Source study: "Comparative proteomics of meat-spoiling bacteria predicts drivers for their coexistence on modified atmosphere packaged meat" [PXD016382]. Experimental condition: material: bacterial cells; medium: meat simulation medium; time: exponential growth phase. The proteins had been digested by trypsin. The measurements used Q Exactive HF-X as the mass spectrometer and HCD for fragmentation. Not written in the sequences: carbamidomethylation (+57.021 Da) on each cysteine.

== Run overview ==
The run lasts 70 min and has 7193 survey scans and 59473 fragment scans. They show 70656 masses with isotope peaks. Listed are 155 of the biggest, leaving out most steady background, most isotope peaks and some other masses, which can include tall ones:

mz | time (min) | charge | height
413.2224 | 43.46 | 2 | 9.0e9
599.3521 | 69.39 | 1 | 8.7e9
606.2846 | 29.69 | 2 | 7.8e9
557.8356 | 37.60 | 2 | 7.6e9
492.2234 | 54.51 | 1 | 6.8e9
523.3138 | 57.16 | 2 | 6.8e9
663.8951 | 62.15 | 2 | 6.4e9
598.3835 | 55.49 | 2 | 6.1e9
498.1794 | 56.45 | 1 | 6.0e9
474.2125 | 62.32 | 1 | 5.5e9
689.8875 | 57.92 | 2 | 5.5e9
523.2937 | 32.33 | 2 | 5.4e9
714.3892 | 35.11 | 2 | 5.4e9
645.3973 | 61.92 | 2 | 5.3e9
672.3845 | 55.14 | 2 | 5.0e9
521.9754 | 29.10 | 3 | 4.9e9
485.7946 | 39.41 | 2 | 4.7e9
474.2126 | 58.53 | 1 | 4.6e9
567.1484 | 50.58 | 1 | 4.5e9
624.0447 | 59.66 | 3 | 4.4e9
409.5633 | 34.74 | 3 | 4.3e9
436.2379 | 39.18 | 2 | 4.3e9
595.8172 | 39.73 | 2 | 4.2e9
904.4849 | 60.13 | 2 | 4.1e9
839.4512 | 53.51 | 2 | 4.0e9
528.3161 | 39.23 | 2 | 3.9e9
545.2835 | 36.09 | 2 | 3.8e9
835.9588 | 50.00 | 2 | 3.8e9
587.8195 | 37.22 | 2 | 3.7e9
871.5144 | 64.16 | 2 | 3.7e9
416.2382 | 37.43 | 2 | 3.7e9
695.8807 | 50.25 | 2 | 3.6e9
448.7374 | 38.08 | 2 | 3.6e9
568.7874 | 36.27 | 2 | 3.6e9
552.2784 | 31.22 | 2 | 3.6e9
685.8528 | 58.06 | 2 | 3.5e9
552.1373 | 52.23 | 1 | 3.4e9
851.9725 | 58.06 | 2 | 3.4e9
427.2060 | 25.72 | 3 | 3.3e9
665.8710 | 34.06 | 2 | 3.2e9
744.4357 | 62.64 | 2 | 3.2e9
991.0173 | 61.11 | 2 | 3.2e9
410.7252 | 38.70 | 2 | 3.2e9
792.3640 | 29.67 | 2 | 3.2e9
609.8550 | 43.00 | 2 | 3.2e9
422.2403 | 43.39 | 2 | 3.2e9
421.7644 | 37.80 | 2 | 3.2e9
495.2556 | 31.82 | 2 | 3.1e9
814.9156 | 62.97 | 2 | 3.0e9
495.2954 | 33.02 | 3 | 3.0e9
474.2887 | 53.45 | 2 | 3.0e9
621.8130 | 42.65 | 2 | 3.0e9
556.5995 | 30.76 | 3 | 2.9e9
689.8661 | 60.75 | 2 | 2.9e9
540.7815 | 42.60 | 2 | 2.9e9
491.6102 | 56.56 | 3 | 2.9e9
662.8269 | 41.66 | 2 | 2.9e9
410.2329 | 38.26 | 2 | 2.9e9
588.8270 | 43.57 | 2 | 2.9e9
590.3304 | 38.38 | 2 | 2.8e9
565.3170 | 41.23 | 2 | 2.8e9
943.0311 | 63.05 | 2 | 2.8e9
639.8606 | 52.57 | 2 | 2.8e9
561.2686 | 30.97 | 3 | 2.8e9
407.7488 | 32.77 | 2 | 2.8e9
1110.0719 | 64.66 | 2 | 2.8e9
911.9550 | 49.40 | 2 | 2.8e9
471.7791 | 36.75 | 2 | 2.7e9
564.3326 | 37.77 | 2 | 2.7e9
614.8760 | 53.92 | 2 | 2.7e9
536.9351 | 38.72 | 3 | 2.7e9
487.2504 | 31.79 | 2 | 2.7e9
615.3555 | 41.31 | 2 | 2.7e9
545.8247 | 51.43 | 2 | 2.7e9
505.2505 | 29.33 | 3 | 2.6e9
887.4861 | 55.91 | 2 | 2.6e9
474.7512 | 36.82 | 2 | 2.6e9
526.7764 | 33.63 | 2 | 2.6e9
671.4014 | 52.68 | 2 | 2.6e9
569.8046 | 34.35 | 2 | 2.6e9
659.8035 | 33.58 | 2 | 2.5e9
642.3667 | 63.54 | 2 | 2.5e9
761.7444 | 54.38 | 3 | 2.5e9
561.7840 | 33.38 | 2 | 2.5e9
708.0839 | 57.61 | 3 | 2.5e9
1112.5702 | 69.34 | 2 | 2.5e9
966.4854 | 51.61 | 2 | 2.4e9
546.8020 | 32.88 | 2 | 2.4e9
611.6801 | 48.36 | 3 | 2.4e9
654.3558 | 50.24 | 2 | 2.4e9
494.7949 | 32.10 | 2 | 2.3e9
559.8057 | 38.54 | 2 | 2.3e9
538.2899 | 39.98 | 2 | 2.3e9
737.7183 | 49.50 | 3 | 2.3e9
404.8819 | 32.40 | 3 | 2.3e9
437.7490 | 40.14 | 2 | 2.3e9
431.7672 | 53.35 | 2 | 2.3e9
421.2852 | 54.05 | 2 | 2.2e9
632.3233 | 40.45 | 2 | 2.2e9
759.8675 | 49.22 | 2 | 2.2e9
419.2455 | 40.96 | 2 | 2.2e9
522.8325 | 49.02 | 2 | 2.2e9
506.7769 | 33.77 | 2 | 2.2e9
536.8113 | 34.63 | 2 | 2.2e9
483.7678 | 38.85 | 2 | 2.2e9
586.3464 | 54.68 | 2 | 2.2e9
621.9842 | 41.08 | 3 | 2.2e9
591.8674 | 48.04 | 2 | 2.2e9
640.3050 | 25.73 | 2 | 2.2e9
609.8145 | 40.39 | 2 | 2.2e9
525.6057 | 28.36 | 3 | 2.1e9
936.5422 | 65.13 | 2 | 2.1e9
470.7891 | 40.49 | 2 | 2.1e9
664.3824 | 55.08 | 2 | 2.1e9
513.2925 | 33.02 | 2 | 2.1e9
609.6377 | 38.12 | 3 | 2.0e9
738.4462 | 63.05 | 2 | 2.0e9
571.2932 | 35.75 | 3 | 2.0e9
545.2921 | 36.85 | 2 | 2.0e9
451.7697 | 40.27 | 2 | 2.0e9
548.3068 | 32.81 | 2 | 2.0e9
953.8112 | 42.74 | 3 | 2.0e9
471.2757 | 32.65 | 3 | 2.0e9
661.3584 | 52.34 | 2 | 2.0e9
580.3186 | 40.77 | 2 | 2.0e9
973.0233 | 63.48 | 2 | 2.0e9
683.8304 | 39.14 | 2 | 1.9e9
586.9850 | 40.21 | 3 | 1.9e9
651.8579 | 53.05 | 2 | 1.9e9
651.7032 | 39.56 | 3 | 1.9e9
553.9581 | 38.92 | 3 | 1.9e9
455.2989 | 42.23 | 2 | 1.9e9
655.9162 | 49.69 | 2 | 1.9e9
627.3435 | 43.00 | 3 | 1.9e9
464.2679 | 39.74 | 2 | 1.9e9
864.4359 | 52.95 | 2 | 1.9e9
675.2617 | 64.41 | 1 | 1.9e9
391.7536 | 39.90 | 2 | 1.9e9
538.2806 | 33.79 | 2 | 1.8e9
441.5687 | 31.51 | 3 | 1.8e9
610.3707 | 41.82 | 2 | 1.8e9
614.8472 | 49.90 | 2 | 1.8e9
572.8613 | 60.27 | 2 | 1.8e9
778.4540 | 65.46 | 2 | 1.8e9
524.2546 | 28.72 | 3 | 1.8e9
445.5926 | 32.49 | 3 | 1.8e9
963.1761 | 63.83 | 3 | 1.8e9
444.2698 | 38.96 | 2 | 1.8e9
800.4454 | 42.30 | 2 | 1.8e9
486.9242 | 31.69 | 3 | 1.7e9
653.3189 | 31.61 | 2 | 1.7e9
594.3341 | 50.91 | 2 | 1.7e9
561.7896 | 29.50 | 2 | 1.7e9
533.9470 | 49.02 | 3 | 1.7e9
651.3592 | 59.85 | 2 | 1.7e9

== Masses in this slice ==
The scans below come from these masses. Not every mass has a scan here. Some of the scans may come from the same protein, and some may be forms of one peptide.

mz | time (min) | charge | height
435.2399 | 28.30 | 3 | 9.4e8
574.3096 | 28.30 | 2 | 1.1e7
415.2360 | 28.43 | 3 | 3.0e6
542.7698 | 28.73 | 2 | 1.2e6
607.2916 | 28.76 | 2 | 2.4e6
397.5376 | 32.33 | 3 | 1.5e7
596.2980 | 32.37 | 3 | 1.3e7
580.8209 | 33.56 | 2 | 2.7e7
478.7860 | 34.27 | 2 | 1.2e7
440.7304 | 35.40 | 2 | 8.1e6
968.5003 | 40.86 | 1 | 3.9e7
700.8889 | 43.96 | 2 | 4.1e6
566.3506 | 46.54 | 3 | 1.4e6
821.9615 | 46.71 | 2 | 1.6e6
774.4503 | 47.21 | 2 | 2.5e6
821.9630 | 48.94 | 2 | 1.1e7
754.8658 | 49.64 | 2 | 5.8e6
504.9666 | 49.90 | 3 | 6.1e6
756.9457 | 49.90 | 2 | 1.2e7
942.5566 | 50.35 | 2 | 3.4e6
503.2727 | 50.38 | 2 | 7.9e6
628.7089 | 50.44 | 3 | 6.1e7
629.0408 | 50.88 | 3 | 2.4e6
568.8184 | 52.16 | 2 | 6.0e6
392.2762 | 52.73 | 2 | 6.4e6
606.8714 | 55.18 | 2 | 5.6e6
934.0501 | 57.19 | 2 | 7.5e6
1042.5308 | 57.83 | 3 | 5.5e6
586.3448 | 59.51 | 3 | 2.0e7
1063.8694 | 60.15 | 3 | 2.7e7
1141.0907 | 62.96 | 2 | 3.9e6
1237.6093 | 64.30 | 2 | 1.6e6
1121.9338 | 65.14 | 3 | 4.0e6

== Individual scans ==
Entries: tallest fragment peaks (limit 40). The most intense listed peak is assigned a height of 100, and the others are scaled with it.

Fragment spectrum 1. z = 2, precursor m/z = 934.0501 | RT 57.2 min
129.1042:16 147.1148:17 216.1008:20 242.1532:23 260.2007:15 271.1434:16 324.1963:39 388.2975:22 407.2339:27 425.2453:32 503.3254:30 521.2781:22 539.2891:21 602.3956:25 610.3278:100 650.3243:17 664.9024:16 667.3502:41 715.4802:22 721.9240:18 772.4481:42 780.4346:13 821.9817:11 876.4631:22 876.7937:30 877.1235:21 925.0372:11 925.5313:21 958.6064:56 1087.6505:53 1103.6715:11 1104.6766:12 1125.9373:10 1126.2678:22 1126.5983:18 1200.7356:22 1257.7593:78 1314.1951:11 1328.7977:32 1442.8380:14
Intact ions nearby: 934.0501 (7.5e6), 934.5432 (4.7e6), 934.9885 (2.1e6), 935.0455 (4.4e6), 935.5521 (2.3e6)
Interpretation: [Gln->pyro-Glu]-QIVTNAGLEGSVIVDKLK (confidence 90%)
Source protein: Chaperonin GroEL (groL, A0A5F0MH59)
Peak labels: 129.1042 [y1-H2O], 147.1148 [y1], 216.1008 [int(TN)], 242.1532 [int(AGL)], 260.2007 [y2], 324.1963 [b3], 388.2975 [y3], 407.2339 [b4-H2O], 425.2453 [b4], 503.3254 [y4], 521.2781 [b5-H2O], 539.2891 [b5], 602.3956 [y5], 610.3278 [b6], 650.3243 [b7-NH3], 664.9024 [y13++], 667.3502 [b7], 715.4802 [y6], 721.9240 [y14++], 772.4481 [y15++], 780.4346 [b8], 821.9817 [y16++], 925.0372 [p-H2O++], 925.5313 [p-NH3++], 958.6064 [y9], 1087.6505 [y10], 1200.7356 [y11], 1257.7593 [y12], 1328.7977 [y13], 1442.8380 [y14]

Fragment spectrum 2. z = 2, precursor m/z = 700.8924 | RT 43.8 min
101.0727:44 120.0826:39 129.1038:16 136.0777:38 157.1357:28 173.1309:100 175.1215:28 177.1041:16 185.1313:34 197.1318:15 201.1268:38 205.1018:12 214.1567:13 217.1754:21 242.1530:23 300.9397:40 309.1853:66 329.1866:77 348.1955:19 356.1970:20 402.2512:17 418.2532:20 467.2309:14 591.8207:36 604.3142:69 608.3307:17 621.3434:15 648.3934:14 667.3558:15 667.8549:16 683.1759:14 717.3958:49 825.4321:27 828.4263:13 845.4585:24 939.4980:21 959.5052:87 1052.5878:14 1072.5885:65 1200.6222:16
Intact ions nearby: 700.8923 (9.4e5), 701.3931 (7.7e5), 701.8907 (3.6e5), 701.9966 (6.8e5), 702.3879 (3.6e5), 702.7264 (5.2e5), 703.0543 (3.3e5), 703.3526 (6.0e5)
Interpretation: SIQLNQLSDQVR (confidence 90%)
Source protein: tRNA1(Val) (Adenine(37)-N6)-methyltransferase (MX635_01600, A0AAW8R5L3)
Peak labels: 101.0727 [imm Q], 173.1309 [a2], 175.1215 [y1], 201.1268 [b2], 214.1567 [int(IQ-CO)], 242.1530 [int(IQ)], 329.1866 [b3], 356.1970 [int(QLN)], 402.2512 [y3], 591.8207 [y10-H2O++], 604.3142 [y5], 667.3558 [b6-NH3], 717.3958 [y6], 828.4263 [y7-NH3], 845.4585 [y7], 959.5052 [y8], 1072.5885 [y9]

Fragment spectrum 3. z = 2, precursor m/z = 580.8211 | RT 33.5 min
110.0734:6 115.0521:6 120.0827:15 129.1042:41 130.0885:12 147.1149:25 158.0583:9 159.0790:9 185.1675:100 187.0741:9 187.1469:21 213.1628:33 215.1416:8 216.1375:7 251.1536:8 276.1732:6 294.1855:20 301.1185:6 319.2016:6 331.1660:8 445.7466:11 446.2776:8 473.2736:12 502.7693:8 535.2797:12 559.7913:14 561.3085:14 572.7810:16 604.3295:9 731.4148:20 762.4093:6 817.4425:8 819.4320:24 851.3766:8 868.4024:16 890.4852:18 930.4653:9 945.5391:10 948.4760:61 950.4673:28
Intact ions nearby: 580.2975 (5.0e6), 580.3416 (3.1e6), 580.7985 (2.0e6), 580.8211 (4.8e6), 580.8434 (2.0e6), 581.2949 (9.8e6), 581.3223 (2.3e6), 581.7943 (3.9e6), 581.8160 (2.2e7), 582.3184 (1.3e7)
Interpretation: VIEGNLSEATK (confidence 99%)
Source protein: tRNA1(Val) (Adenine(37)-N6)-methyltransferase (MX635_01600, A0AAW8R5L3)
Peak labels: 129.1042 [y1-H2O], 130.0885 [y1-NH3], 147.1149 [y1], 159.0790 [int(EG-CO)], 185.1675 [a2], 187.0741 [int(EG)], 213.1628 [b2], 301.1185 [int(EGN)], 319.2016 [y3], 535.2797 [y5], 762.4093 [y7], 819.4320 [y8], 930.4653 [y9-H2O], 948.4760 [y9]

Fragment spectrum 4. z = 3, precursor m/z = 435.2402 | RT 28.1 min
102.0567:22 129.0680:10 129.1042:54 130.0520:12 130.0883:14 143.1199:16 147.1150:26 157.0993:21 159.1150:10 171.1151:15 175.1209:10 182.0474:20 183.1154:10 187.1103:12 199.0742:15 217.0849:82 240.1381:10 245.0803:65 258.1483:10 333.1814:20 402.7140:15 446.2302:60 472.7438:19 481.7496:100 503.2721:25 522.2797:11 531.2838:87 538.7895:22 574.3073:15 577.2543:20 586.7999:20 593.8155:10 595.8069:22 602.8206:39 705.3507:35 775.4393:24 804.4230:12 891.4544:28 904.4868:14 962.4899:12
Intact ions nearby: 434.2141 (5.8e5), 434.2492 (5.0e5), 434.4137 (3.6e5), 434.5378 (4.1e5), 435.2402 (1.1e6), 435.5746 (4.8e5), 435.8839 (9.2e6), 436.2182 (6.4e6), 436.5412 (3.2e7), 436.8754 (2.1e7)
Interpretation: VGAATETELKER (confidence 99%)
Source protein: Chaperonin GroEL (groL, A0A5F0MH59)
Peak labels: 102.0567 [imm E], 129.1042 [a2], 157.0993 [b2], 175.1209 [y1], 503.2721 [y8++], 538.7895 [y9++], 574.3073 [y10++], 593.8155 [y11-H2O++], 602.8206 [y11++], 775.4393 [y6], 904.4868 [y7]

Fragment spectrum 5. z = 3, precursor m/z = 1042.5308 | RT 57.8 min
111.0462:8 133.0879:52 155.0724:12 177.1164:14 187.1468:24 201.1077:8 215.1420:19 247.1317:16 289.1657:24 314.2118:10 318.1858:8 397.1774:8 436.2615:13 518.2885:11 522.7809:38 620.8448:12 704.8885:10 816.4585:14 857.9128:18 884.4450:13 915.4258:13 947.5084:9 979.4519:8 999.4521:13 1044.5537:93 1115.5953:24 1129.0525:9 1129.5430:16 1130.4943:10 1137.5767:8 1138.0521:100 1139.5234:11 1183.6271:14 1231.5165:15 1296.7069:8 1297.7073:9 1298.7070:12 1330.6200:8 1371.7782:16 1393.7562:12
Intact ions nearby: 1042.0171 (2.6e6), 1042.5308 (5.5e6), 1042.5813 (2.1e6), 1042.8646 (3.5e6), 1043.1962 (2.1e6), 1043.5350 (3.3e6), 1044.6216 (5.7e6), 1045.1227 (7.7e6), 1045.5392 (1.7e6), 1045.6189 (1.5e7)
Interpretation: no peptide assigned

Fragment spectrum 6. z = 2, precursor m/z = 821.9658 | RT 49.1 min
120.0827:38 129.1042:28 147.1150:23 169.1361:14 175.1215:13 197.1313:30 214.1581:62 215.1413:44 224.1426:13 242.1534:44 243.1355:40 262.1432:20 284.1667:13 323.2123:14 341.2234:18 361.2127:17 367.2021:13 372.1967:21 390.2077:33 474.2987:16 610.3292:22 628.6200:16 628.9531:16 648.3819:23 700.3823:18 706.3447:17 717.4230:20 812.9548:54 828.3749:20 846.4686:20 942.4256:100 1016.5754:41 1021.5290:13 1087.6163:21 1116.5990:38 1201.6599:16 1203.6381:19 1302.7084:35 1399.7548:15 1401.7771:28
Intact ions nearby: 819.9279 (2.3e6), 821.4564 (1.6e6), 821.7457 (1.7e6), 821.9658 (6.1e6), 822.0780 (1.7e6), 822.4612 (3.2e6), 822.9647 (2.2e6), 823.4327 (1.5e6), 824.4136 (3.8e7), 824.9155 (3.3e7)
Interpretation: QIVTNAGLEGSVIVDK (confidence 99%)
Source protein: Chaperonin GroEL (groL, A0A5F0MH59)
Peak labels: 129.1042 [y1-H2O], 147.1150 [y1], 214.1581 [a2], 215.1413 [int(LE-CO)], 224.1426 [b2-H2O], 242.1534 [b2], 243.1355 [int(LE)], 262.1432 [y2], 323.2123 [b3-H2O], 341.2234 [b3], 361.2127 [y3], 474.2987 [y4], 610.3292 [b6-NH3], 717.4230 [y7], 812.9548 [p-H2O++], 846.4686 [y8], 1016.5754 [y10], 1087.6163 [y11], 1201.6599 [y12], 1302.7084 [y13], 1401.7771 [y14]

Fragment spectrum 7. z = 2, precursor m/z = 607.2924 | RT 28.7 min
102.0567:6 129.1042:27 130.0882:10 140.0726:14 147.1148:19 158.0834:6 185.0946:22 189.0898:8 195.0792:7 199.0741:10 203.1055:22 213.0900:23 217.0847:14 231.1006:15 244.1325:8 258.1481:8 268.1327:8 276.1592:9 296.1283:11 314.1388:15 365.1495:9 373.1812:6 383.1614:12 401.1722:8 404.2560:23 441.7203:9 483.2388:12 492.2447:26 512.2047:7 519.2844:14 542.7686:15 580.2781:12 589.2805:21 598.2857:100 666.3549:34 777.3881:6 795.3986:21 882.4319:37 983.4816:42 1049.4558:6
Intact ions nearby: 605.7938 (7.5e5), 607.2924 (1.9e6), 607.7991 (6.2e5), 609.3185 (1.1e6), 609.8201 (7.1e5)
Interpretation: ETTSEFDKEK (confidence 99%)
Source protein: Chaperonin GroEL (groL, A0A5F0MH59)
Peak labels: 102.0567 [a1], 129.1042 [y1-H2O], 130.0882 [y1-NH3], 147.1148 [y1], 189.0898 [int(TS)], 199.0741 [int(SE-H2O)], 203.1055 [a2], 213.0900 [b2-H2O], 217.0847 [int(SE)], 231.1006 [b2], 244.1325 [int(DK)], 258.1481 [y2-H2O], 276.1592 [y2], 314.1388 [b3-H2O], 401.1722 [b4-H2O], 404.2560 [y3], 441.7203 [y7++], 483.2388 [y8-H2O++], 492.2447 [y8++], 519.2844 [y4], 542.7686 [y9++], 598.2857 [p-H2O++], 666.3549 [y5], 777.3881 [y6-H2O], 795.3986 [y6], 882.4319 [y7], 983.4816 [y8], 1049.4558 [b9-H2O]

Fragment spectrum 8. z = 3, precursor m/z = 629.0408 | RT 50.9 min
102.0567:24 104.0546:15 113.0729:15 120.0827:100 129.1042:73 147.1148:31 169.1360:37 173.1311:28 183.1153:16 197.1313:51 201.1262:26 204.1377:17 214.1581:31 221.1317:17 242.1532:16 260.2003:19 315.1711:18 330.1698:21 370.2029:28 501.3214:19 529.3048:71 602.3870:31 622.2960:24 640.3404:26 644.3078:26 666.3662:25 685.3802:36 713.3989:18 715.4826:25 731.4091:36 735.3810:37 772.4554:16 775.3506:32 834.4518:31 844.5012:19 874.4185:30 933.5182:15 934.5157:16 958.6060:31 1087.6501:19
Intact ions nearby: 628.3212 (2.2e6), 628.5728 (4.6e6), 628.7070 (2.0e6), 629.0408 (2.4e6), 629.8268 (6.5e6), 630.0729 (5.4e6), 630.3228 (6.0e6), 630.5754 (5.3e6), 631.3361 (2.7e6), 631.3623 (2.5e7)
Interpretation: QIVTNAGLEGSVIVDKLK picked at isotope +1 (confidence 90%)
Source protein: Chaperonin GroEL (groL, A0A5F0MH59)
Peak labels: 102.0567 [imm E], 129.1042 [y1-H2O], 147.1148 [y1], 214.1581 [a2], 242.1532 [b2], 260.2003 [y2], 315.1711 [int(VTN)], 666.3662 [b7-H2O], 715.4826 [y6], 772.4554 [y15++], 958.6060 [y9], 1087.6501 [y10]

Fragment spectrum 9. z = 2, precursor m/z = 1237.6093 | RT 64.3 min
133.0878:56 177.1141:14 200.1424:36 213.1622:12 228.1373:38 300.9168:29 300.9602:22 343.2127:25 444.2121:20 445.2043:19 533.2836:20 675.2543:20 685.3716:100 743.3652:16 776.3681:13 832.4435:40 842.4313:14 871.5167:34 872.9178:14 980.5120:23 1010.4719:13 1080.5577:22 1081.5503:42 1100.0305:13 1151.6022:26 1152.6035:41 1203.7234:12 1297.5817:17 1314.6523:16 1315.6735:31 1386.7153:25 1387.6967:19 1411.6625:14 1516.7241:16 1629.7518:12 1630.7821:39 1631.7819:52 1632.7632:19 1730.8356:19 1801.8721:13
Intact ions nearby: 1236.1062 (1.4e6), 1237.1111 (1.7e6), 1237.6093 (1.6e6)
Interpretation: unassigned

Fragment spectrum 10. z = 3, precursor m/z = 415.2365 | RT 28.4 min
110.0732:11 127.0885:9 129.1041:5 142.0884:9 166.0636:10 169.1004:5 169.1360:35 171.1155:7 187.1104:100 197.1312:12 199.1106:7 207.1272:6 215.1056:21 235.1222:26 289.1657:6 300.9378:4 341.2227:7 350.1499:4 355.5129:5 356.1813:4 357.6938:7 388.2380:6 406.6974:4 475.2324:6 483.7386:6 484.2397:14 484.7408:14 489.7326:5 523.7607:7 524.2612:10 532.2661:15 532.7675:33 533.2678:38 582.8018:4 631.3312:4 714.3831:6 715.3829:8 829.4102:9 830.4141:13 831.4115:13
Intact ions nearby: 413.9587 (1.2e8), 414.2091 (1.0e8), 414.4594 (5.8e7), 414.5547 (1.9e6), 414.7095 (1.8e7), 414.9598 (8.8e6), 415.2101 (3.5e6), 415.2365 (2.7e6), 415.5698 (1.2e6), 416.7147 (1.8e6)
Interpretation: not identified

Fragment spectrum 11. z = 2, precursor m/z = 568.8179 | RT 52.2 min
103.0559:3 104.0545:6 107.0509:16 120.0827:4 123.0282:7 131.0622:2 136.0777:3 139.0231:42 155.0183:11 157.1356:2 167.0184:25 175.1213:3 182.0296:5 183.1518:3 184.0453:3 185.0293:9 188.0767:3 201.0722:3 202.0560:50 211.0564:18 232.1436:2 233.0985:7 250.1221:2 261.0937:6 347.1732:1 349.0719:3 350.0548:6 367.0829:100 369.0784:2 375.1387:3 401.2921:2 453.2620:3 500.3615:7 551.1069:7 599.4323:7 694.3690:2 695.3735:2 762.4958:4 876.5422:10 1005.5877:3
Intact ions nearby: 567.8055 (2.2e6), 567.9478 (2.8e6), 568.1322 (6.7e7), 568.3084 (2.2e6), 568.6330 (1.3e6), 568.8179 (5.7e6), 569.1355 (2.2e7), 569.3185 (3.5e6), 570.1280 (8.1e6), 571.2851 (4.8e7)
Interpretation: MENYVVLLR (confidence 99%)
Source protein: DUF1697 domain-containing protein (CKN69_09855, A0A2R8A0S4)
Peak labels: 104.0545 [imm M], 136.0777 [imm Y], 175.1213 [y1], 233.0985 [a2], 261.0937 [b2], 375.1387 [b3], 401.2921 [y3], 500.3615 [y4], 599.4323 [y5], 762.4958 [y6], 876.5422 [y7], 1005.5877 [y8]

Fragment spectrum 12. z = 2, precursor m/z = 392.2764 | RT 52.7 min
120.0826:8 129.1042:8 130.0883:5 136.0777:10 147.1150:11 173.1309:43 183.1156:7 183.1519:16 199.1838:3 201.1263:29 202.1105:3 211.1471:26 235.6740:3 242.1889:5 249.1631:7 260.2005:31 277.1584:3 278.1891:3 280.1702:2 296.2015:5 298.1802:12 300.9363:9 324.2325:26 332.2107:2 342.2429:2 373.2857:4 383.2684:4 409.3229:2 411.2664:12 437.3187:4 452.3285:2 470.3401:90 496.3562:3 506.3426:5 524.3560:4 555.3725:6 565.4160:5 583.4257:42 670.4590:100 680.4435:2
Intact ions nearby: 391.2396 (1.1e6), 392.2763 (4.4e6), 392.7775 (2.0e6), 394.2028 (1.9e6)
Interpretation: ISLPILK (confidence 99%)
Source protein: Signal transduction histidine-protein kinase ArlS (CKN69_12550, A0A5F0MTM7)
Peak labels: 129.1042 [y1-H2O], 130.0883 [y1-NH3], 147.1150 [y1], 173.1309 [a2], 183.1156 [b2-H2O], 183.1519 [int(LP-CO)], 201.1263 [b2], 211.1471 [int(LP)], 235.6740 [y4++], 242.1889 [y2-H2O], 260.2005 [y2], 280.1702 [int(SLP-H2O)], 296.2015 [b3-H2O], 298.1802 [int(SLP)], 324.2325 [int(LPI)], 373.2857 [y3], 383.2684 [p-H2O++], 411.2664 [b4], 437.3187 [int(LPIL)], 452.3285 [y4-H2O], 470.3401 [y4], 496.3562 [a5], 506.3426 [b5-H2O], 524.3560 [b5], 583.4257 [y5], 670.4590 [y6]

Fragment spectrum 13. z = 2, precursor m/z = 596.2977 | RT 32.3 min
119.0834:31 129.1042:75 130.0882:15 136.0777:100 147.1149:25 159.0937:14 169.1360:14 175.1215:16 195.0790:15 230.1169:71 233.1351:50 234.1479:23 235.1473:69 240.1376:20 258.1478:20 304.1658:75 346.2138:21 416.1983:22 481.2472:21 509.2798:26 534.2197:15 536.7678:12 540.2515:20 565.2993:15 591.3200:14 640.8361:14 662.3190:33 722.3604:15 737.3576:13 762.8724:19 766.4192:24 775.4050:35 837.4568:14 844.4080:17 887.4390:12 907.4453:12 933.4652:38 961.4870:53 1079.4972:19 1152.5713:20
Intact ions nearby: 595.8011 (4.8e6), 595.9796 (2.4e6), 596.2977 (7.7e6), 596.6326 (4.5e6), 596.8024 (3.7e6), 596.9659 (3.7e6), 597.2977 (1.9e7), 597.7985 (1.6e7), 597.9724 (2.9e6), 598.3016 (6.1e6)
Interpretation: TQWLKDDER picked at isotope +1 (confidence 90%)
Source protein: tRNA1(Val) (Adenine(37)-N6)-methyltransferase (MX635_01600, A0AAW8R5L3)
Peak labels: 159.0937 [imm W], 175.1215 [y1], 230.1169 [b2], 304.1658 [y2], 416.1983 [b3], 481.2472 [y7++], 534.2197 [y4], 536.7678 [y8-NH3++], 662.3190 [y5], 775.4050 [y6], 887.4390 [b7], 961.4870 [y7]

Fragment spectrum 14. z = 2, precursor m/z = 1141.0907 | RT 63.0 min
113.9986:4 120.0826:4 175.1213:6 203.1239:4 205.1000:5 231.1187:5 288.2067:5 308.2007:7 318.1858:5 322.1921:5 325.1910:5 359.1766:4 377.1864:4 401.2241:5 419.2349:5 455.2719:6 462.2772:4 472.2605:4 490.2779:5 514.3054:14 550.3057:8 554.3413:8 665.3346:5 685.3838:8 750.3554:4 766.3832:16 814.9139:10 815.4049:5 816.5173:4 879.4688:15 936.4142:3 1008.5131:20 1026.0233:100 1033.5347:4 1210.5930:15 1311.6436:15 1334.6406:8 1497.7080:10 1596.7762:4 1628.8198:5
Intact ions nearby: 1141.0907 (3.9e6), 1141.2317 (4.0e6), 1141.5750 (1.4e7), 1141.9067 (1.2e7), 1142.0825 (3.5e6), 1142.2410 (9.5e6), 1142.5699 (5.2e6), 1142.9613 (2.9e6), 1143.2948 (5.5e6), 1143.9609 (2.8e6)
Interpretation: VMPPLFVYGEDNEYLPEIR (confidence 90%)
Source protein: tRNA1(Val) (Adenine(37)-N6)-methyltransferase (MX635_01600, A0AAW8R5L3)
Peak labels: 120.0826 [imm F], 175.1213 [y1], 203.1239 [a2], 231.1187 [b2], 288.2067 [y2], 308.2007 [int(PPL)], 455.2719 [int(PPLF)], 514.3054 [y4], 554.3413 [int(PPLFV)], 685.3838 [b6], 1026.0233 [y17++], 1334.6406 [y11], 1497.7080 [y12], 1596.7762 [y13]

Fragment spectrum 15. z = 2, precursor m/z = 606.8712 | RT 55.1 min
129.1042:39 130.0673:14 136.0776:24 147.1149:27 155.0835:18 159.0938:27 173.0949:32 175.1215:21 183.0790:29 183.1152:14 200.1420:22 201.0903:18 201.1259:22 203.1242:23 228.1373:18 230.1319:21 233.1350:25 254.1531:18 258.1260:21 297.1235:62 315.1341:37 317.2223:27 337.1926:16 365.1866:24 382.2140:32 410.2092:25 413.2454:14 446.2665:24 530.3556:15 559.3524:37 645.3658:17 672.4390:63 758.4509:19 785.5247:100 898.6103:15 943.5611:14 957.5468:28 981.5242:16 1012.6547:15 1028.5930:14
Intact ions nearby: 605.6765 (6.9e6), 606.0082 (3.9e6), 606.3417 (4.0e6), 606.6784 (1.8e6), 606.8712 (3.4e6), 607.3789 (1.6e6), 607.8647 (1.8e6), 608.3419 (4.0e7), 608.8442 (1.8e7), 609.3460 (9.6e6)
Interpretation: EANILLIEGIK (confidence 99%)
Source protein: tRNA1(Val) (Adenine(37)-N6)-methyltransferase (MX635_01600, A0AAW8R5L3)
Peak labels: 129.1042 [y1-H2O], 147.1149 [y1], 173.0949 [a2], 183.0790 [b2-H2O], 200.1420 [int(NI-CO)], 201.0903 [b2], 228.1373 [int(NI)], 297.1235 [b3-H2O], 315.1341 [b3], 317.2223 [y3], 410.2092 [b4-H2O], 413.2454 [int(LIEG)], 446.2665 [y4], 559.3524 [y5], 672.4390 [y6], 785.5247 [y7], 898.6103 [y8], 1012.6547 [y9]

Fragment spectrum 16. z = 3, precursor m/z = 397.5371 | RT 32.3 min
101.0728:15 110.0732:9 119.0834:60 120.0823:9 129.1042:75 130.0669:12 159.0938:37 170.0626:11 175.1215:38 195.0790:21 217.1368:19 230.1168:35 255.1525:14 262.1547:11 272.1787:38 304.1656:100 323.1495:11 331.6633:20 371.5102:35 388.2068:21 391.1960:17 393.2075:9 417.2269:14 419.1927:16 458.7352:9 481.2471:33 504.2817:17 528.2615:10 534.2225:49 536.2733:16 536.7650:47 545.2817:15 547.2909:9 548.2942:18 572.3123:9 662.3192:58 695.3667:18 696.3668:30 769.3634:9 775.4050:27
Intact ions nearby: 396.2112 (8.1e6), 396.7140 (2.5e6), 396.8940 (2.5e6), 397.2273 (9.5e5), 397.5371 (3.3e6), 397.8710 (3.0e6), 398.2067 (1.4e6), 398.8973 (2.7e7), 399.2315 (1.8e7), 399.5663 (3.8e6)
Interpretation: TQWLKDDER (confidence 99%)
Source protein: tRNA1(Val) (Adenine(37)-N6)-methyltransferase (MX635_01600, A0AAW8R5L3)
Peak labels: 101.0728 [imm Q], 159.0938 [imm W], 175.1215 [y1], 230.1168 [b2], 304.1656 [y2], 323.1495 [y5-NH3++], 331.6633 [y5++], 388.2068 [y6++], 419.1927 [y3], 481.2471 [y7++], 534.2225 [y4], 536.2733 [y8-H2O++], 536.7650 [y8-NH3++], 545.2817 [y8++], 662.3192 [y5], 775.4050 [y6]

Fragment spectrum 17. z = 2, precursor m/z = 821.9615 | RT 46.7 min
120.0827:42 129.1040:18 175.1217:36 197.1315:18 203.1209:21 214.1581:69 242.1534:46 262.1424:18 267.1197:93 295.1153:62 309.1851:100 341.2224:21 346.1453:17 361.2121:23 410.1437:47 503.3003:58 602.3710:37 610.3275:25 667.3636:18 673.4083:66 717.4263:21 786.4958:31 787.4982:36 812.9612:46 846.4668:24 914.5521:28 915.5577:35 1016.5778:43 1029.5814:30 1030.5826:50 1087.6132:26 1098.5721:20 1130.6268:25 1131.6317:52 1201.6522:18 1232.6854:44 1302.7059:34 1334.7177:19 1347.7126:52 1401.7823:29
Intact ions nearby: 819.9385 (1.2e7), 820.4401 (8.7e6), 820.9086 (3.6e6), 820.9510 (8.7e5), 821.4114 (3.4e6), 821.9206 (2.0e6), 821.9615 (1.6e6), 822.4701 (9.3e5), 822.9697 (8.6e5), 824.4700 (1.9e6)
Same precursor as scan 6, but 2 min earlier. Shared peaks include scan 6's y3, y7, y8, y10, y11, y12, y13 and y14.
Interpretation: QIVTNAGLEGSVIVDK (confidence 90%)
Source protein: Chaperonin GroEL (groL, A0A5F0MH59)
Peak labels: 129.1040 [y1-H2O], 214.1581 [a2], 242.1534 [b2], 262.1424 [y2], 341.2224 [b3], 361.2121 [y3], 610.3275 [b6-NH3], 717.4263 [y7], 812.9612 [p-H2O++], 846.4668 [y8], 1016.5778 [y10], 1087.6132 [y11], 1201.6522 [y12], 1302.7059 [y13], 1401.7823 [y14]
Probably co-isolated: M[Oxidation]FDTTDQLAVNTIR, charge 2, m/z 820.91; its peaks: 175.1217 [y1], 295.1153 [b2], 410.1437 [b3], 503.3003 [y4], 602.3710 [y5], 673.4083 [y6], 786.4958 [y7], 914.5521 [y8], 1029.5814 [y9], 1130.6268 [y10]

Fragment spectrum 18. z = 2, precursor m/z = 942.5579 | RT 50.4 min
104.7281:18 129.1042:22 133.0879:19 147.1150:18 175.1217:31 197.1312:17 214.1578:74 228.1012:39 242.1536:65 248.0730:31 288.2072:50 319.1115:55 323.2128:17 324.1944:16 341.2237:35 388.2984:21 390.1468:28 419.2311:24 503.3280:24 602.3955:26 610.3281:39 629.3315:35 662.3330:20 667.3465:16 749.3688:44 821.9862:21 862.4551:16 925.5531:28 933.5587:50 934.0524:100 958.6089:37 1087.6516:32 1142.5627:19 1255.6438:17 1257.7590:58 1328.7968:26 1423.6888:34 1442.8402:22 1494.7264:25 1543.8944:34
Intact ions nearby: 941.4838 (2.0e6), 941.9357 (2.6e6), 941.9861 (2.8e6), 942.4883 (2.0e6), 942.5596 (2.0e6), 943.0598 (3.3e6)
Relative to scan 1, the neutral mass is about 17.02 Da heavier. The peaks in common include scan 1's y4, y5, y9, y10, y12, y13, y14 and y16++.
Interpretation: QIVTNAGLEGSVIVDKLK (confidence 99%)
Source protein: Chaperonin GroEL (groL, A0A5F0MH59)
Peak labels: 129.1042 [y1-H2O], 147.1150 [y1], 214.1578 [a2], 242.1536 [b2], 323.2128 [b3-H2O], 324.1944 [b3-NH3], 341.2237 [b3], 388.2984 [y3], 503.3280 [y4], 602.3955 [y5], 610.3281 [b6-NH3], 667.3465 [b7-NH3], 821.9862 [y16++], 933.5587 [p-H2O++], 934.0524 [p-NH3++], 958.6089 [y9], 1087.6516 [y10], 1257.7590 [y12], 1328.7968 [y13], 1442.8402 [y14], 1543.8944 [y15]
Probably co-isolated: SCAAAGTECLISGWGNTK, charge 2, m/z 941.94; its peaks: 248.0730 [b2], 319.1115 [b3], 390.1468 [b4], 419.2311 [y4], 662.3330 [y6], 749.3688 [y7], 862.4551 [y8]

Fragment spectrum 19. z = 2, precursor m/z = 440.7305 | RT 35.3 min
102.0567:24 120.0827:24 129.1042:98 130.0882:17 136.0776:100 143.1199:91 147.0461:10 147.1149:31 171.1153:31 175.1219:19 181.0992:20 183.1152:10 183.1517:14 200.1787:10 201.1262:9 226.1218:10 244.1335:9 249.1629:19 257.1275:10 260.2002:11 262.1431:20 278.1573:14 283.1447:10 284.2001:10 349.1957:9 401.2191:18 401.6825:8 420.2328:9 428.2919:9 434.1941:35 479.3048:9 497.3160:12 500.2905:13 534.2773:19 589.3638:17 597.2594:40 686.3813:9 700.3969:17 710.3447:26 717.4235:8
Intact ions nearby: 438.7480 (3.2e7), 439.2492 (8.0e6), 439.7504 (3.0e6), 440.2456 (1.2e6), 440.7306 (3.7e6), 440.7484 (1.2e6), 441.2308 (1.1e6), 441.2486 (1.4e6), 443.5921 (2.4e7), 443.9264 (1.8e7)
Interpretation: GILYGDKD (confidence 99%)
Source protein: tRNA1(Val) (Adenine(37)-N6)-methyltransferase (MX635_01600, A0AAW8R5L3)
Peak labels: 136.0776 [imm Y], 143.1199 [a2], 171.1153 [b2], 244.1335 [y2-H2O], 262.1431 [y2], 284.2001 [b3], 434.1941 [y4], 597.2594 [y5], 710.3447 [y6]
Probably co-isolated: KVTVEEVNAAMK, charge 3, m/z 440.25; its peaks: 147.1149 [y1], 278.1573 [y2], 349.1957 [y3], 420.2328 [y4], 428.2919 [b4], 534.2773 [y5], 686.3813 [b6]

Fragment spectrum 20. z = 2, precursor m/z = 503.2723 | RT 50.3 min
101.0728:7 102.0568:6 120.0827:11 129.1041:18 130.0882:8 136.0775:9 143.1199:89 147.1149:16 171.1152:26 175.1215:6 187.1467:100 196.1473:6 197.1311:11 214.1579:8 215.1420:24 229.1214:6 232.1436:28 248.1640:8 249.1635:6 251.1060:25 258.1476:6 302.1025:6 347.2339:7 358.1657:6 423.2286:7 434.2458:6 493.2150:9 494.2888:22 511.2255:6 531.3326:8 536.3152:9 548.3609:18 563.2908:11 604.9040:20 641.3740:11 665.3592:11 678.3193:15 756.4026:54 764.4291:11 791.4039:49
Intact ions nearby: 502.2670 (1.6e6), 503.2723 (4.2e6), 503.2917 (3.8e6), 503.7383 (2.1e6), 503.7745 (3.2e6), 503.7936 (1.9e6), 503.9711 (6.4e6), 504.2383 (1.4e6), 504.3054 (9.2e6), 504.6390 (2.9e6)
Interpretation: TLLDEWTK (confidence 99%)
Source protein: DUF1697 domain-containing protein (CKN69_09855, A0A2R8A0S4)
Peak labels: 102.0568 [imm E], 129.1041 [y1-H2O], 130.0882 [y1-NH3], 147.1149 [y1], 187.1467 [a2], 197.1311 [b2-H2O], 215.1420 [b2], 248.1640 [y2], 358.1657 [int(LDE)], 434.2458 [y3], 563.2908 [y4], 678.3193 [y5], 791.4039 [y6]

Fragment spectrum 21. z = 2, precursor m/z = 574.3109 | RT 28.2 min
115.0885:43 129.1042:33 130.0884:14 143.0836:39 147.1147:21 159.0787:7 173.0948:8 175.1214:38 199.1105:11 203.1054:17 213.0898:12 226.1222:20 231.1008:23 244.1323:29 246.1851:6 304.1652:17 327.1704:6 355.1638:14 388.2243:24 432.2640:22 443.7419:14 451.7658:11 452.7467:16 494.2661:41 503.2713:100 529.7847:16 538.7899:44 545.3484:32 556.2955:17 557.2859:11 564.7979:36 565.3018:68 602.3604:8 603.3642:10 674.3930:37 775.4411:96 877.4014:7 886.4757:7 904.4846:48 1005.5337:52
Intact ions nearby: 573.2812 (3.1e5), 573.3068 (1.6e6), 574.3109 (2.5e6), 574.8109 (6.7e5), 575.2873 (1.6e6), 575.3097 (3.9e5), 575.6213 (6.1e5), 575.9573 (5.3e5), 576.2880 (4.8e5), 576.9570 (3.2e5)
Relative to scan 4, this peptide measures about 156.09 Da lighter. The two peak together, so the shorter may have broken off the longer in the ion source. The peaks in common include that scan's y1, y6, y7, y8++ and y9++.
Interpretation: AATETELKER (confidence 99%)
Source protein: Chaperonin GroEL (groL, A0A5F0MH59)
Peak labels: 115.0885 [a2], 143.0836 [b2], 173.0948 [int(AT)], 175.1214 [y1], 203.1054 [int(TE-CO)], 213.0898 [int(TE-H2O)], 226.1222 [b3-H2O], 231.1008 [int(TE)], 244.1323 [b3], 304.1652 [y2], 355.1638 [b4-H2O], 388.2243 [y6++], 432.2640 [y3], 443.7419 [y7-H2O++], 452.7467 [y7++], 494.2661 [y8-H2O++], 503.2713 [y8++], 529.7847 [y9-H2O++], 538.7899 [y9++], 545.3484 [y4], 565.3018 [p-H2O++], 674.3930 [y5], 775.4411 [y6], 886.4757 [y7-H2O], 904.4846 [y7], 1005.5337 [y8]

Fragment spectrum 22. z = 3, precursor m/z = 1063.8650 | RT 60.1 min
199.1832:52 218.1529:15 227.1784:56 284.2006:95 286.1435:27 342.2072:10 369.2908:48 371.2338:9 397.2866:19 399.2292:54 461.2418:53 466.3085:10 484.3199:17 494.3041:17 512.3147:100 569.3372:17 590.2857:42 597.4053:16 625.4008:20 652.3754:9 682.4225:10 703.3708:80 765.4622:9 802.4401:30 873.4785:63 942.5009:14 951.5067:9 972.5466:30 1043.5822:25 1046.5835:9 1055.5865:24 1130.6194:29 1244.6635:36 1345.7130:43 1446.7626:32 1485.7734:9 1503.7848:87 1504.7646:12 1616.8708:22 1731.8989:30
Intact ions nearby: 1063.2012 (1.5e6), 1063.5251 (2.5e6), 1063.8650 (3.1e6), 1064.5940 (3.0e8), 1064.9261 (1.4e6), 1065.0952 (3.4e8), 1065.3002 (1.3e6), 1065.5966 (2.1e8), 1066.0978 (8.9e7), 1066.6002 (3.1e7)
Interpretation: not identified

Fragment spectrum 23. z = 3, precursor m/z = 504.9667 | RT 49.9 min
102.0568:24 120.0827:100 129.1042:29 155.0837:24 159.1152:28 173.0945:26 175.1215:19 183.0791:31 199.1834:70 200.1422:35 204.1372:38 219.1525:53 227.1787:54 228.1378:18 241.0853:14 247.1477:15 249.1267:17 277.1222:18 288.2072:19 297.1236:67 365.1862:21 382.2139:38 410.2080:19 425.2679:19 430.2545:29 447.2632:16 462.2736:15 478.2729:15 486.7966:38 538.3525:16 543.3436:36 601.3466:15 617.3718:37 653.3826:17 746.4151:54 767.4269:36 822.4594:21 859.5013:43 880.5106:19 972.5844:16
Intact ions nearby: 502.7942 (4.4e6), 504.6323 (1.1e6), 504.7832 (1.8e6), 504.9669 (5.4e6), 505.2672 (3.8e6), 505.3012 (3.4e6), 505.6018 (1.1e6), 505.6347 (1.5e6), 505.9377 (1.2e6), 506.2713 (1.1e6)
Relative to scan 15, the neutral mass is about 300.15 Da heavier. Moved by the same mass: scan 15's y1 to 447.2632 (y4 here), y3 to 617.3718 (y6 here), y4 to 746.4151 (y7 here), y5 to 859.5013 (y8 here), y6 to 972.5844 (y9 here).
Interpretation: EANILLIEGIKDGK (confidence 90%)
Source protein: tRNA1(Val) (Adenine(37)-N6)-methyltransferase (MX635_01600, A0AAW8R5L3)
Peak labels: 102.0568 [a1], 129.1042 [y1-H2O], 173.0945 [a2], 183.0791 [b2-H2O], 204.1372 [y2], 297.1236 [b3-H2O], 410.2080 [b4-H2O], 430.2545 [y8++], 447.2632 [y4], 486.7966 [y9++], 543.3436 [y10++], 617.3718 [y6], 746.4151 [y7], 859.5013 [y8], 972.5844 [y9]
Probably co-isolated: VFEEELNDLHLR, charge 3, m/z 505.27; its peaks: 175.1215 [y1], 247.1477 [b2], 288.2072 [y2], 425.2679 [y3], 538.3525 [y4], 653.3826 [y5], 767.4269 [y6], 880.5106 [y7]

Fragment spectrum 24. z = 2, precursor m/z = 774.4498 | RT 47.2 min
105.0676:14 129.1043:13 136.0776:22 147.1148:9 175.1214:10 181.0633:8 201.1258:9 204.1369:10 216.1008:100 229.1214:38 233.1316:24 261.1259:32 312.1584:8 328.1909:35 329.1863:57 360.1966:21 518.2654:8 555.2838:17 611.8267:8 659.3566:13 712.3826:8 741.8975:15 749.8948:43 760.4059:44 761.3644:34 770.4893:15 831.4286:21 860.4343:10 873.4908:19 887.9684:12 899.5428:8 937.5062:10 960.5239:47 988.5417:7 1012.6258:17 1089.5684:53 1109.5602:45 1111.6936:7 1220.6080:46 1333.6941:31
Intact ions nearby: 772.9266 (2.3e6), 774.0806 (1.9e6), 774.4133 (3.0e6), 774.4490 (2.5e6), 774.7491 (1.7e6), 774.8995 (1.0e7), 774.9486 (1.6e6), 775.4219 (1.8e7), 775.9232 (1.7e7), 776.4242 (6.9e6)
Interpretation: TAYTVIEPIKIDGK (confidence 90%)
Source protein: Signal transduction histidine-protein kinase ArlS (CKN69_12550, A0A5F0MTM7)
Peak labels: 129.1043 [y1-H2O], 136.0776 [imm Y], 147.1148 [y1], 204.1369 [y2], 518.2654 [b5-H2O], 760.4059 [b7-H2O], 770.4893 [y7], 899.5428 [y8], 988.5417 [b9], 1012.6258 [y9], 1111.6936 [y10]
Probably co-isolated: SQLMESITNEQLR, charge 2, m/z 774.90; its peaks: 175.1214 [y1], 216.1008 [b2], 329.1863 [b3], 659.3566 [y5], 873.4908 [y7], 960.5239 [y8], 1089.5684 [y9], 1220.6080 [y10], 1333.6941 [y11]

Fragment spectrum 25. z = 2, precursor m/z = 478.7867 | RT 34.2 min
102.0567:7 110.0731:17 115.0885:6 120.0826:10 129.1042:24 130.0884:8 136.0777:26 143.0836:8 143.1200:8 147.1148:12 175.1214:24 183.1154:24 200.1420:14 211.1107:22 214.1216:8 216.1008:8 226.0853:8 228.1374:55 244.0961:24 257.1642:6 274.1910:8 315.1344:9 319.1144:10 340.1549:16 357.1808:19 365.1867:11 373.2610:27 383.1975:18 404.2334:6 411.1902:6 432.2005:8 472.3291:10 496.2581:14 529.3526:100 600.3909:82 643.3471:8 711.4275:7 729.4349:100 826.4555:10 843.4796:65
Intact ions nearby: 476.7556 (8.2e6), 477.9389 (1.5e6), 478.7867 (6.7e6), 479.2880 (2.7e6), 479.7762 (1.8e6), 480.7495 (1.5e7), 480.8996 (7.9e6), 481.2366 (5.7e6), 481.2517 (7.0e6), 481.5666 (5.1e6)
Interpretation: INEAGVVVR (confidence 99%)
Source protein: Signal transduction histidine-protein kinase ArlS (CKN69_12550, A0A5F0MTM7)
Peak labels: 102.0567 [imm E], 175.1214 [y1], 200.1420 [a2], 211.1107 [b2-NH3], 216.1008 [int(NE-CO)], 226.0853 [int(NE-H2O)], 228.1374 [b2], 244.0961 [int(NE)], 257.1642 [y2-NH3], 274.1910 [y2], 315.1344 [int(NEA)], 340.1549 [b3-NH3], 357.1808 [b3], 373.2610 [y3], 411.1902 [b4-NH3], 472.3291 [y4], 529.3526 [y5], 600.3909 [y6], 711.4275 [y7-H2O], 729.4349 [y7], 826.4555 [y8-NH3], 843.4796 [y8]

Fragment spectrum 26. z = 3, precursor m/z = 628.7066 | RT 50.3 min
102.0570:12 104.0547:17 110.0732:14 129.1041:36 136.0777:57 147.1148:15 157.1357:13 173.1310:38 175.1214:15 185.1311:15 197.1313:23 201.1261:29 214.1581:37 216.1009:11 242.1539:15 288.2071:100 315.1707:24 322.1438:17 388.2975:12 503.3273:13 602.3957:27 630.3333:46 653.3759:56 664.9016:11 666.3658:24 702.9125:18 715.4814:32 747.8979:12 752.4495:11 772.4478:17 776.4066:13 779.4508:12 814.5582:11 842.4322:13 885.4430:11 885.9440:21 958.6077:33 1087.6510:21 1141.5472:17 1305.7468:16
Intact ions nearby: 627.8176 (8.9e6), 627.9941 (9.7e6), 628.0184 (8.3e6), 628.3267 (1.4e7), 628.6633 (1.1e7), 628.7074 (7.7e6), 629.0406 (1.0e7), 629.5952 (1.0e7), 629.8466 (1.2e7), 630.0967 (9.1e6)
The same neutral mass as scan 18, at another charge and at about the same time. The peaks in common include that scan's b2, y1, y3, y4, y5, y9 and y10.
Interpretation: QIVTNAGLEGSVIVDKLK (confidence 99%)
Source protein: Chaperonin GroEL (groL, A0A5F0MH59)
Peak labels: 102.0570 [imm E], 129.1041 [y1-H2O], 147.1148 [y1], 214.1581 [a2], 242.1539 [b2], 315.1707 [int(VTN)], 388.2975 [y3], 503.3273 [y4], 602.3957 [y5], 664.9016 [y13++], 666.3658 [b7-H2O], 715.4814 [y6], 772.4478 [y15++], 779.4508 [b8-H2O], 814.5582 [y7], 958.6077 [y9], 1087.6510 [y10]

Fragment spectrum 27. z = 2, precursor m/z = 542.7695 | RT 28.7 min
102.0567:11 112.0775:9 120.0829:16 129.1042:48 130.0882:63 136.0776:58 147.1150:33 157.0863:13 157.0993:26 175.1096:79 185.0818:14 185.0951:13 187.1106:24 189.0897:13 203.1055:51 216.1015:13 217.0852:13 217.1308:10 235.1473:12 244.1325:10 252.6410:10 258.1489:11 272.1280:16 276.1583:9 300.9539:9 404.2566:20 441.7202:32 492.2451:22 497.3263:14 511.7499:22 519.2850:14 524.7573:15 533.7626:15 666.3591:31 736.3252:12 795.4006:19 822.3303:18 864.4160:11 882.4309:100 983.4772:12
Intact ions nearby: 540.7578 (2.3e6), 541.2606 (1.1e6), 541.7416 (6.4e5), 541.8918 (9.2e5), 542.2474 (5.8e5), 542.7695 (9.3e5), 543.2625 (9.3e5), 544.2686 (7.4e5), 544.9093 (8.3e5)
Compared with scan 7, this peptide measures about 129.05 Da lighter. The two peak together, so the shorter may have broken off the longer in the ion source. Shared peaks include that scan's y3, y4, y5, y6, y7, y7++, y8 and y8++.
Interpretation: TTSEFDKEK (confidence 99%)
Source protein: Chaperonin GroEL (groL, A0A5F0MH59)
Peak labels: 102.0567 [imm E], 120.0829 [imm F], 129.1042 [y1-H2O], 130.0882 [y1-NH3], 147.1150 [y1], 175.1096 [a2], 185.0951 [b2-H2O], 189.0897 [int(TS)], 203.1055 [b2], 217.0852 [int(SE)], 244.1325 [int(DK)], 258.1489 [y2-H2O], 272.1280 [b3-H2O], 276.1583 [y2], 404.2566 [y3], 441.7202 [y7++], 492.2451 [y8++], 519.2850 [y4], 533.7626 [p-H2O++], 666.3591 [y5], 795.4006 [y6], 864.4160 [y7-H2O], 882.4309 [y7], 983.4772 [y8]

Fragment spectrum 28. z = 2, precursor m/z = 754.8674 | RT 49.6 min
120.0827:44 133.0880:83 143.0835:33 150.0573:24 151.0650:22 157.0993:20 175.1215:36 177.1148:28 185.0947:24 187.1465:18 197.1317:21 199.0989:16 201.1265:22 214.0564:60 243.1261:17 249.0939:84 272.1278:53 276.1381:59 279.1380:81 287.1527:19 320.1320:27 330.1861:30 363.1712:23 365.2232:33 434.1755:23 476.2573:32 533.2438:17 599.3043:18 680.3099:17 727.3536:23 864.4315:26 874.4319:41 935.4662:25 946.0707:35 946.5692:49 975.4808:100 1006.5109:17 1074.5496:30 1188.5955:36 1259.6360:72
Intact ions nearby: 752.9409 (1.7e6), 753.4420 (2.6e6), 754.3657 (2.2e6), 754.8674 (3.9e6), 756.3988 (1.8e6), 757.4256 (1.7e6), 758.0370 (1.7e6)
Interpretation: TM[Oxidation]ANVTFQNYFR picked at isotope +1 (confidence 90%)
Source protein: Protein translocase subunit SecA (secA, A0A2R7ZY25)
Peak labels: 120.0827 [imm F], 175.1215 [y1], 185.0947 [b2-CH4SO], 249.0939 [b2], 320.1320 [b3], 434.1755 [b4], 476.2573 [int(VTFQ)], 533.2438 [b5], 599.3043 [y4], 874.4319 [y6], 975.4808 [y7], 1074.5496 [y8], 1188.5955 [y9], 1259.6360 [y10]
Probably co-isolated: LTATDAAAINEFDR, charge 2, m/z 754.38; its peaks: 680.3099 [y5], 864.4315 [y7], 935.4662 [y8], 1006.5109 [y9]

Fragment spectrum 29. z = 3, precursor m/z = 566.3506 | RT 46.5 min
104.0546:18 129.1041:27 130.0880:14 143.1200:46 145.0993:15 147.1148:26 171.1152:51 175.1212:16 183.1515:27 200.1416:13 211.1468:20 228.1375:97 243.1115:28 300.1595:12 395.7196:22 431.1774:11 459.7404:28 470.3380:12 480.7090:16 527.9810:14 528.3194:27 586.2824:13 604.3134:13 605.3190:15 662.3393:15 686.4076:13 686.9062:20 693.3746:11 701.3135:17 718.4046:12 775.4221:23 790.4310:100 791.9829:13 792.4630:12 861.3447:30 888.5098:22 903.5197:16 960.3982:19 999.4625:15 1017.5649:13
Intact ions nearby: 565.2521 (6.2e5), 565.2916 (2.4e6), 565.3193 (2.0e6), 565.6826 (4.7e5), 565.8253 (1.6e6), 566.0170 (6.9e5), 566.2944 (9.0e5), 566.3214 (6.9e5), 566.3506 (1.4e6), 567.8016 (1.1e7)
Interpretation: IPITNTKGESAIPLIK picked at isotope +2 (confidence 80%)
Source protein: Transaldolase (CKN69_07175, A0A2R8A3V5), if the peptide is right
Peak labels: 129.1041 [y1-H2O], 130.0880 [y1-NH3], 147.1148 [y1], 183.1515 [a2], 211.1468 [b2], 470.3380 [y4], 527.9810 [y15+++], 528.3194 [y10++], 686.4076 [y13++], 686.9062 [y13++ 13C], 718.4046 [b14++]

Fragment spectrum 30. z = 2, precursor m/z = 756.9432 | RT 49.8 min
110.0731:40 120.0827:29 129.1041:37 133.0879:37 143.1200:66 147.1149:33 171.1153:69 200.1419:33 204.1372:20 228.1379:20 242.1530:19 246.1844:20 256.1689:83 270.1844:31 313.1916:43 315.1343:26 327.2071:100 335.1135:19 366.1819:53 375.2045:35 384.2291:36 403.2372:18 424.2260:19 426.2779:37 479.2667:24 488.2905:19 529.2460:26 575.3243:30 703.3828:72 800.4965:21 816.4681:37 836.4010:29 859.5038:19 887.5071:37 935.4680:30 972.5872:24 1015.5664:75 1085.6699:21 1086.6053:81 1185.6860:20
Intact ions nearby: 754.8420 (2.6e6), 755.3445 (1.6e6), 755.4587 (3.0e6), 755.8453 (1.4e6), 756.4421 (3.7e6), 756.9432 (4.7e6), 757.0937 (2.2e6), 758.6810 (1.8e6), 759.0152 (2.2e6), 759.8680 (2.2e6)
The same neutral mass as scan 23, at another charge and at about the same time. Shared peaks include that scan's y2, y8 and y9.
Interpretation: EANILLIEGIKDGK (confidence 90%)
Source protein: tRNA1(Val) (Adenine(37)-N6)-methyltransferase (MX635_01600, A0AAW8R5L3)
Peak labels: 129.1041 [y1-H2O], 147.1149 [y1], 204.1372 [y2], 315.1343 [b3], 859.5038 [y8], 972.5872 [y9], 1085.6699 [y10]

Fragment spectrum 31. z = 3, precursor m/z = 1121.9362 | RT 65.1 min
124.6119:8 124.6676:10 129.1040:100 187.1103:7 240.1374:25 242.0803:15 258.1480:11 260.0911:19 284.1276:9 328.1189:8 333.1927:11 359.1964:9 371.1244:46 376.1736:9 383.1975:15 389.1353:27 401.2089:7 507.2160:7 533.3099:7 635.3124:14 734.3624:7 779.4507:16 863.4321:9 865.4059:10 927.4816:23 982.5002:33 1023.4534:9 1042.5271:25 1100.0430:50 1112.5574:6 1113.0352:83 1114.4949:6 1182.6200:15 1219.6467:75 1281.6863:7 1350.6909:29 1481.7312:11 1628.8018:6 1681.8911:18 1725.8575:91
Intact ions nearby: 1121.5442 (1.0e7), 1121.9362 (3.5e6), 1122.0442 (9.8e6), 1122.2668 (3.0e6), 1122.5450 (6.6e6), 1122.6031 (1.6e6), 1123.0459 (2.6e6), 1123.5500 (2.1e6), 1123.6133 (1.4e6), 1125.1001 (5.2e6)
Interpretation: no confident match

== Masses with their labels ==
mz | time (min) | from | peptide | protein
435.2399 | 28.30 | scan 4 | VGAATETELKER | groL
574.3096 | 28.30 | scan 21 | AATETELKER | groL
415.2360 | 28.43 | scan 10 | not assigned | -
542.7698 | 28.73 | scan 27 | TTSEFDKEK | groL
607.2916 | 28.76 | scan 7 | ETTSEFDKEK | groL
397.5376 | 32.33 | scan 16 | TQWLKDDER | tRNA1(Val) (Adenine(37)-N6)-methyltransferase (A0AAW8R5L3)
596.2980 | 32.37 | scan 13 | TQWLKDDER picked at isotope +1 | tRNA1(Val) (Adenine(37)-N6)-methyltransferase (A0AAW8R5L3)
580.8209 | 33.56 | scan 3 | VIEGNLSEATK | tRNA1(Val) (Adenine(37)-N6)-methyltransferase (A0AAW8R5L3)
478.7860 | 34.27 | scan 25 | INEAGVVVR | Signal transduction histidine-protein kinase ArlS (A0A5F0MTM7)
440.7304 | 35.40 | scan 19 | GILYGDKD | tRNA1(Val) (Adenine(37)-N6)-methyltransferase (A0AAW8R5L3)
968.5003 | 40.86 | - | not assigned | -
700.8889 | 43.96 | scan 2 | SIQLNQLSDQVR | tRNA1(Val) (Adenine(37)-N6)-methyltransferase (A0AAW8R5L3)
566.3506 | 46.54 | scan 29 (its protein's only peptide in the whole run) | IPITNTKGESAIPLIK picked at isotope +2 (uncertain) | Transaldolase (A0A2R8A3V5), if the peptide is right (rests on one peptide)
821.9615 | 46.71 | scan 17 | QIVTNAGLEGSVIVDK | groL
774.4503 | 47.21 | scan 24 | TAYTVIEPIKIDGK | Signal transduction histidine-protein kinase ArlS (A0A5F0MTM7)
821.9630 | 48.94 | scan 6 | QIVTNAGLEGSVIVDK | groL
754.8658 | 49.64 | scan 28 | TM[Oxidation]ANVTFQNYFR picked at isotope +1 | secA
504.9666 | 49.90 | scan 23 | EANILLIEGIKDGK | tRNA1(Val) (Adenine(37)-N6)-methyltransferase (A0AAW8R5L3)
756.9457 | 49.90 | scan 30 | EANILLIEGIKDGK | tRNA1(Val) (Adenine(37)-N6)-methyltransferase (A0AAW8R5L3)
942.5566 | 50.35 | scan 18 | QIVTNAGLEGSVIVDKLK | groL
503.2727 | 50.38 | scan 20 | TLLDEWTK | DUF1697 domain-containing protein (A0A2R8A0S4)
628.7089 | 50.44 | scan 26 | QIVTNAGLEGSVIVDKLK | groL
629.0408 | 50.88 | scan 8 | QIVTNAGLEGSVIVDKLK picked at isotope +1 | groL
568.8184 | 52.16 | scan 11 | MENYVVLLR | DUF1697 domain-containing protein (A0A2R8A0S4)
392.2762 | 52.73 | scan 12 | ISLPILK | Signal transduction histidine-protein kinase ArlS (A0A5F0MTM7)
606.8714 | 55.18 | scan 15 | EANILLIEGIK | tRNA1(Val) (Adenine(37)-N6)-methyltransferase (A0AAW8R5L3)
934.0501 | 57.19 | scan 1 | [Gln->pyro-Glu]-QIVTNAGLEGSVIVDKLK | groL
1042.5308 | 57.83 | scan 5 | not assigned | -
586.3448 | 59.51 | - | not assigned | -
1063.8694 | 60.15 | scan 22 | not assigned | -
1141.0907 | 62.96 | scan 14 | VMPPLFVYGEDNEYLPEIR | tRNA1(Val) (Adenine(37)-N6)-methyltransferase (A0AAW8R5L3)
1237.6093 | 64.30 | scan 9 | not assigned | -
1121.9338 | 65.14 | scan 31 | not assigned | -

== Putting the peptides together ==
- Scans 1, 4, 6, 7, 8, 17, 18, 21, 26 and 27: 6 peptides of Chaperonin GroEL (groL, A0A5F0MH59). These scans cover residues 353-362, 379-390 and 450-467 of its 542 residues.
- Scans 2, 3, 13, 14, 15, 16, 19, 23 and 30: 7 peptides of tRNA1(Val) (Adenine(37)-N6)-methyltransferase (MX635_01600, A0AAW8R5L3). These scans cover residues 2-10, 89-111, 206-219 and 225-251 of its 251 residues.
- Scans 11 and 20: 2 peptides of DUF1697 domain-containing protein (CKN69_09855, A0A2R8A0S4). These scans cover residues 1-9 and 173-180 of its 180 residues.
- Scans 12, 24 and 25: 3 peptides of Signal transduction histidine-protein kinase ArlS (CKN69_12550, A0A5F0MTM7). These scans cover residues 70-78, 100-113 and 447-453 of its 455 residues.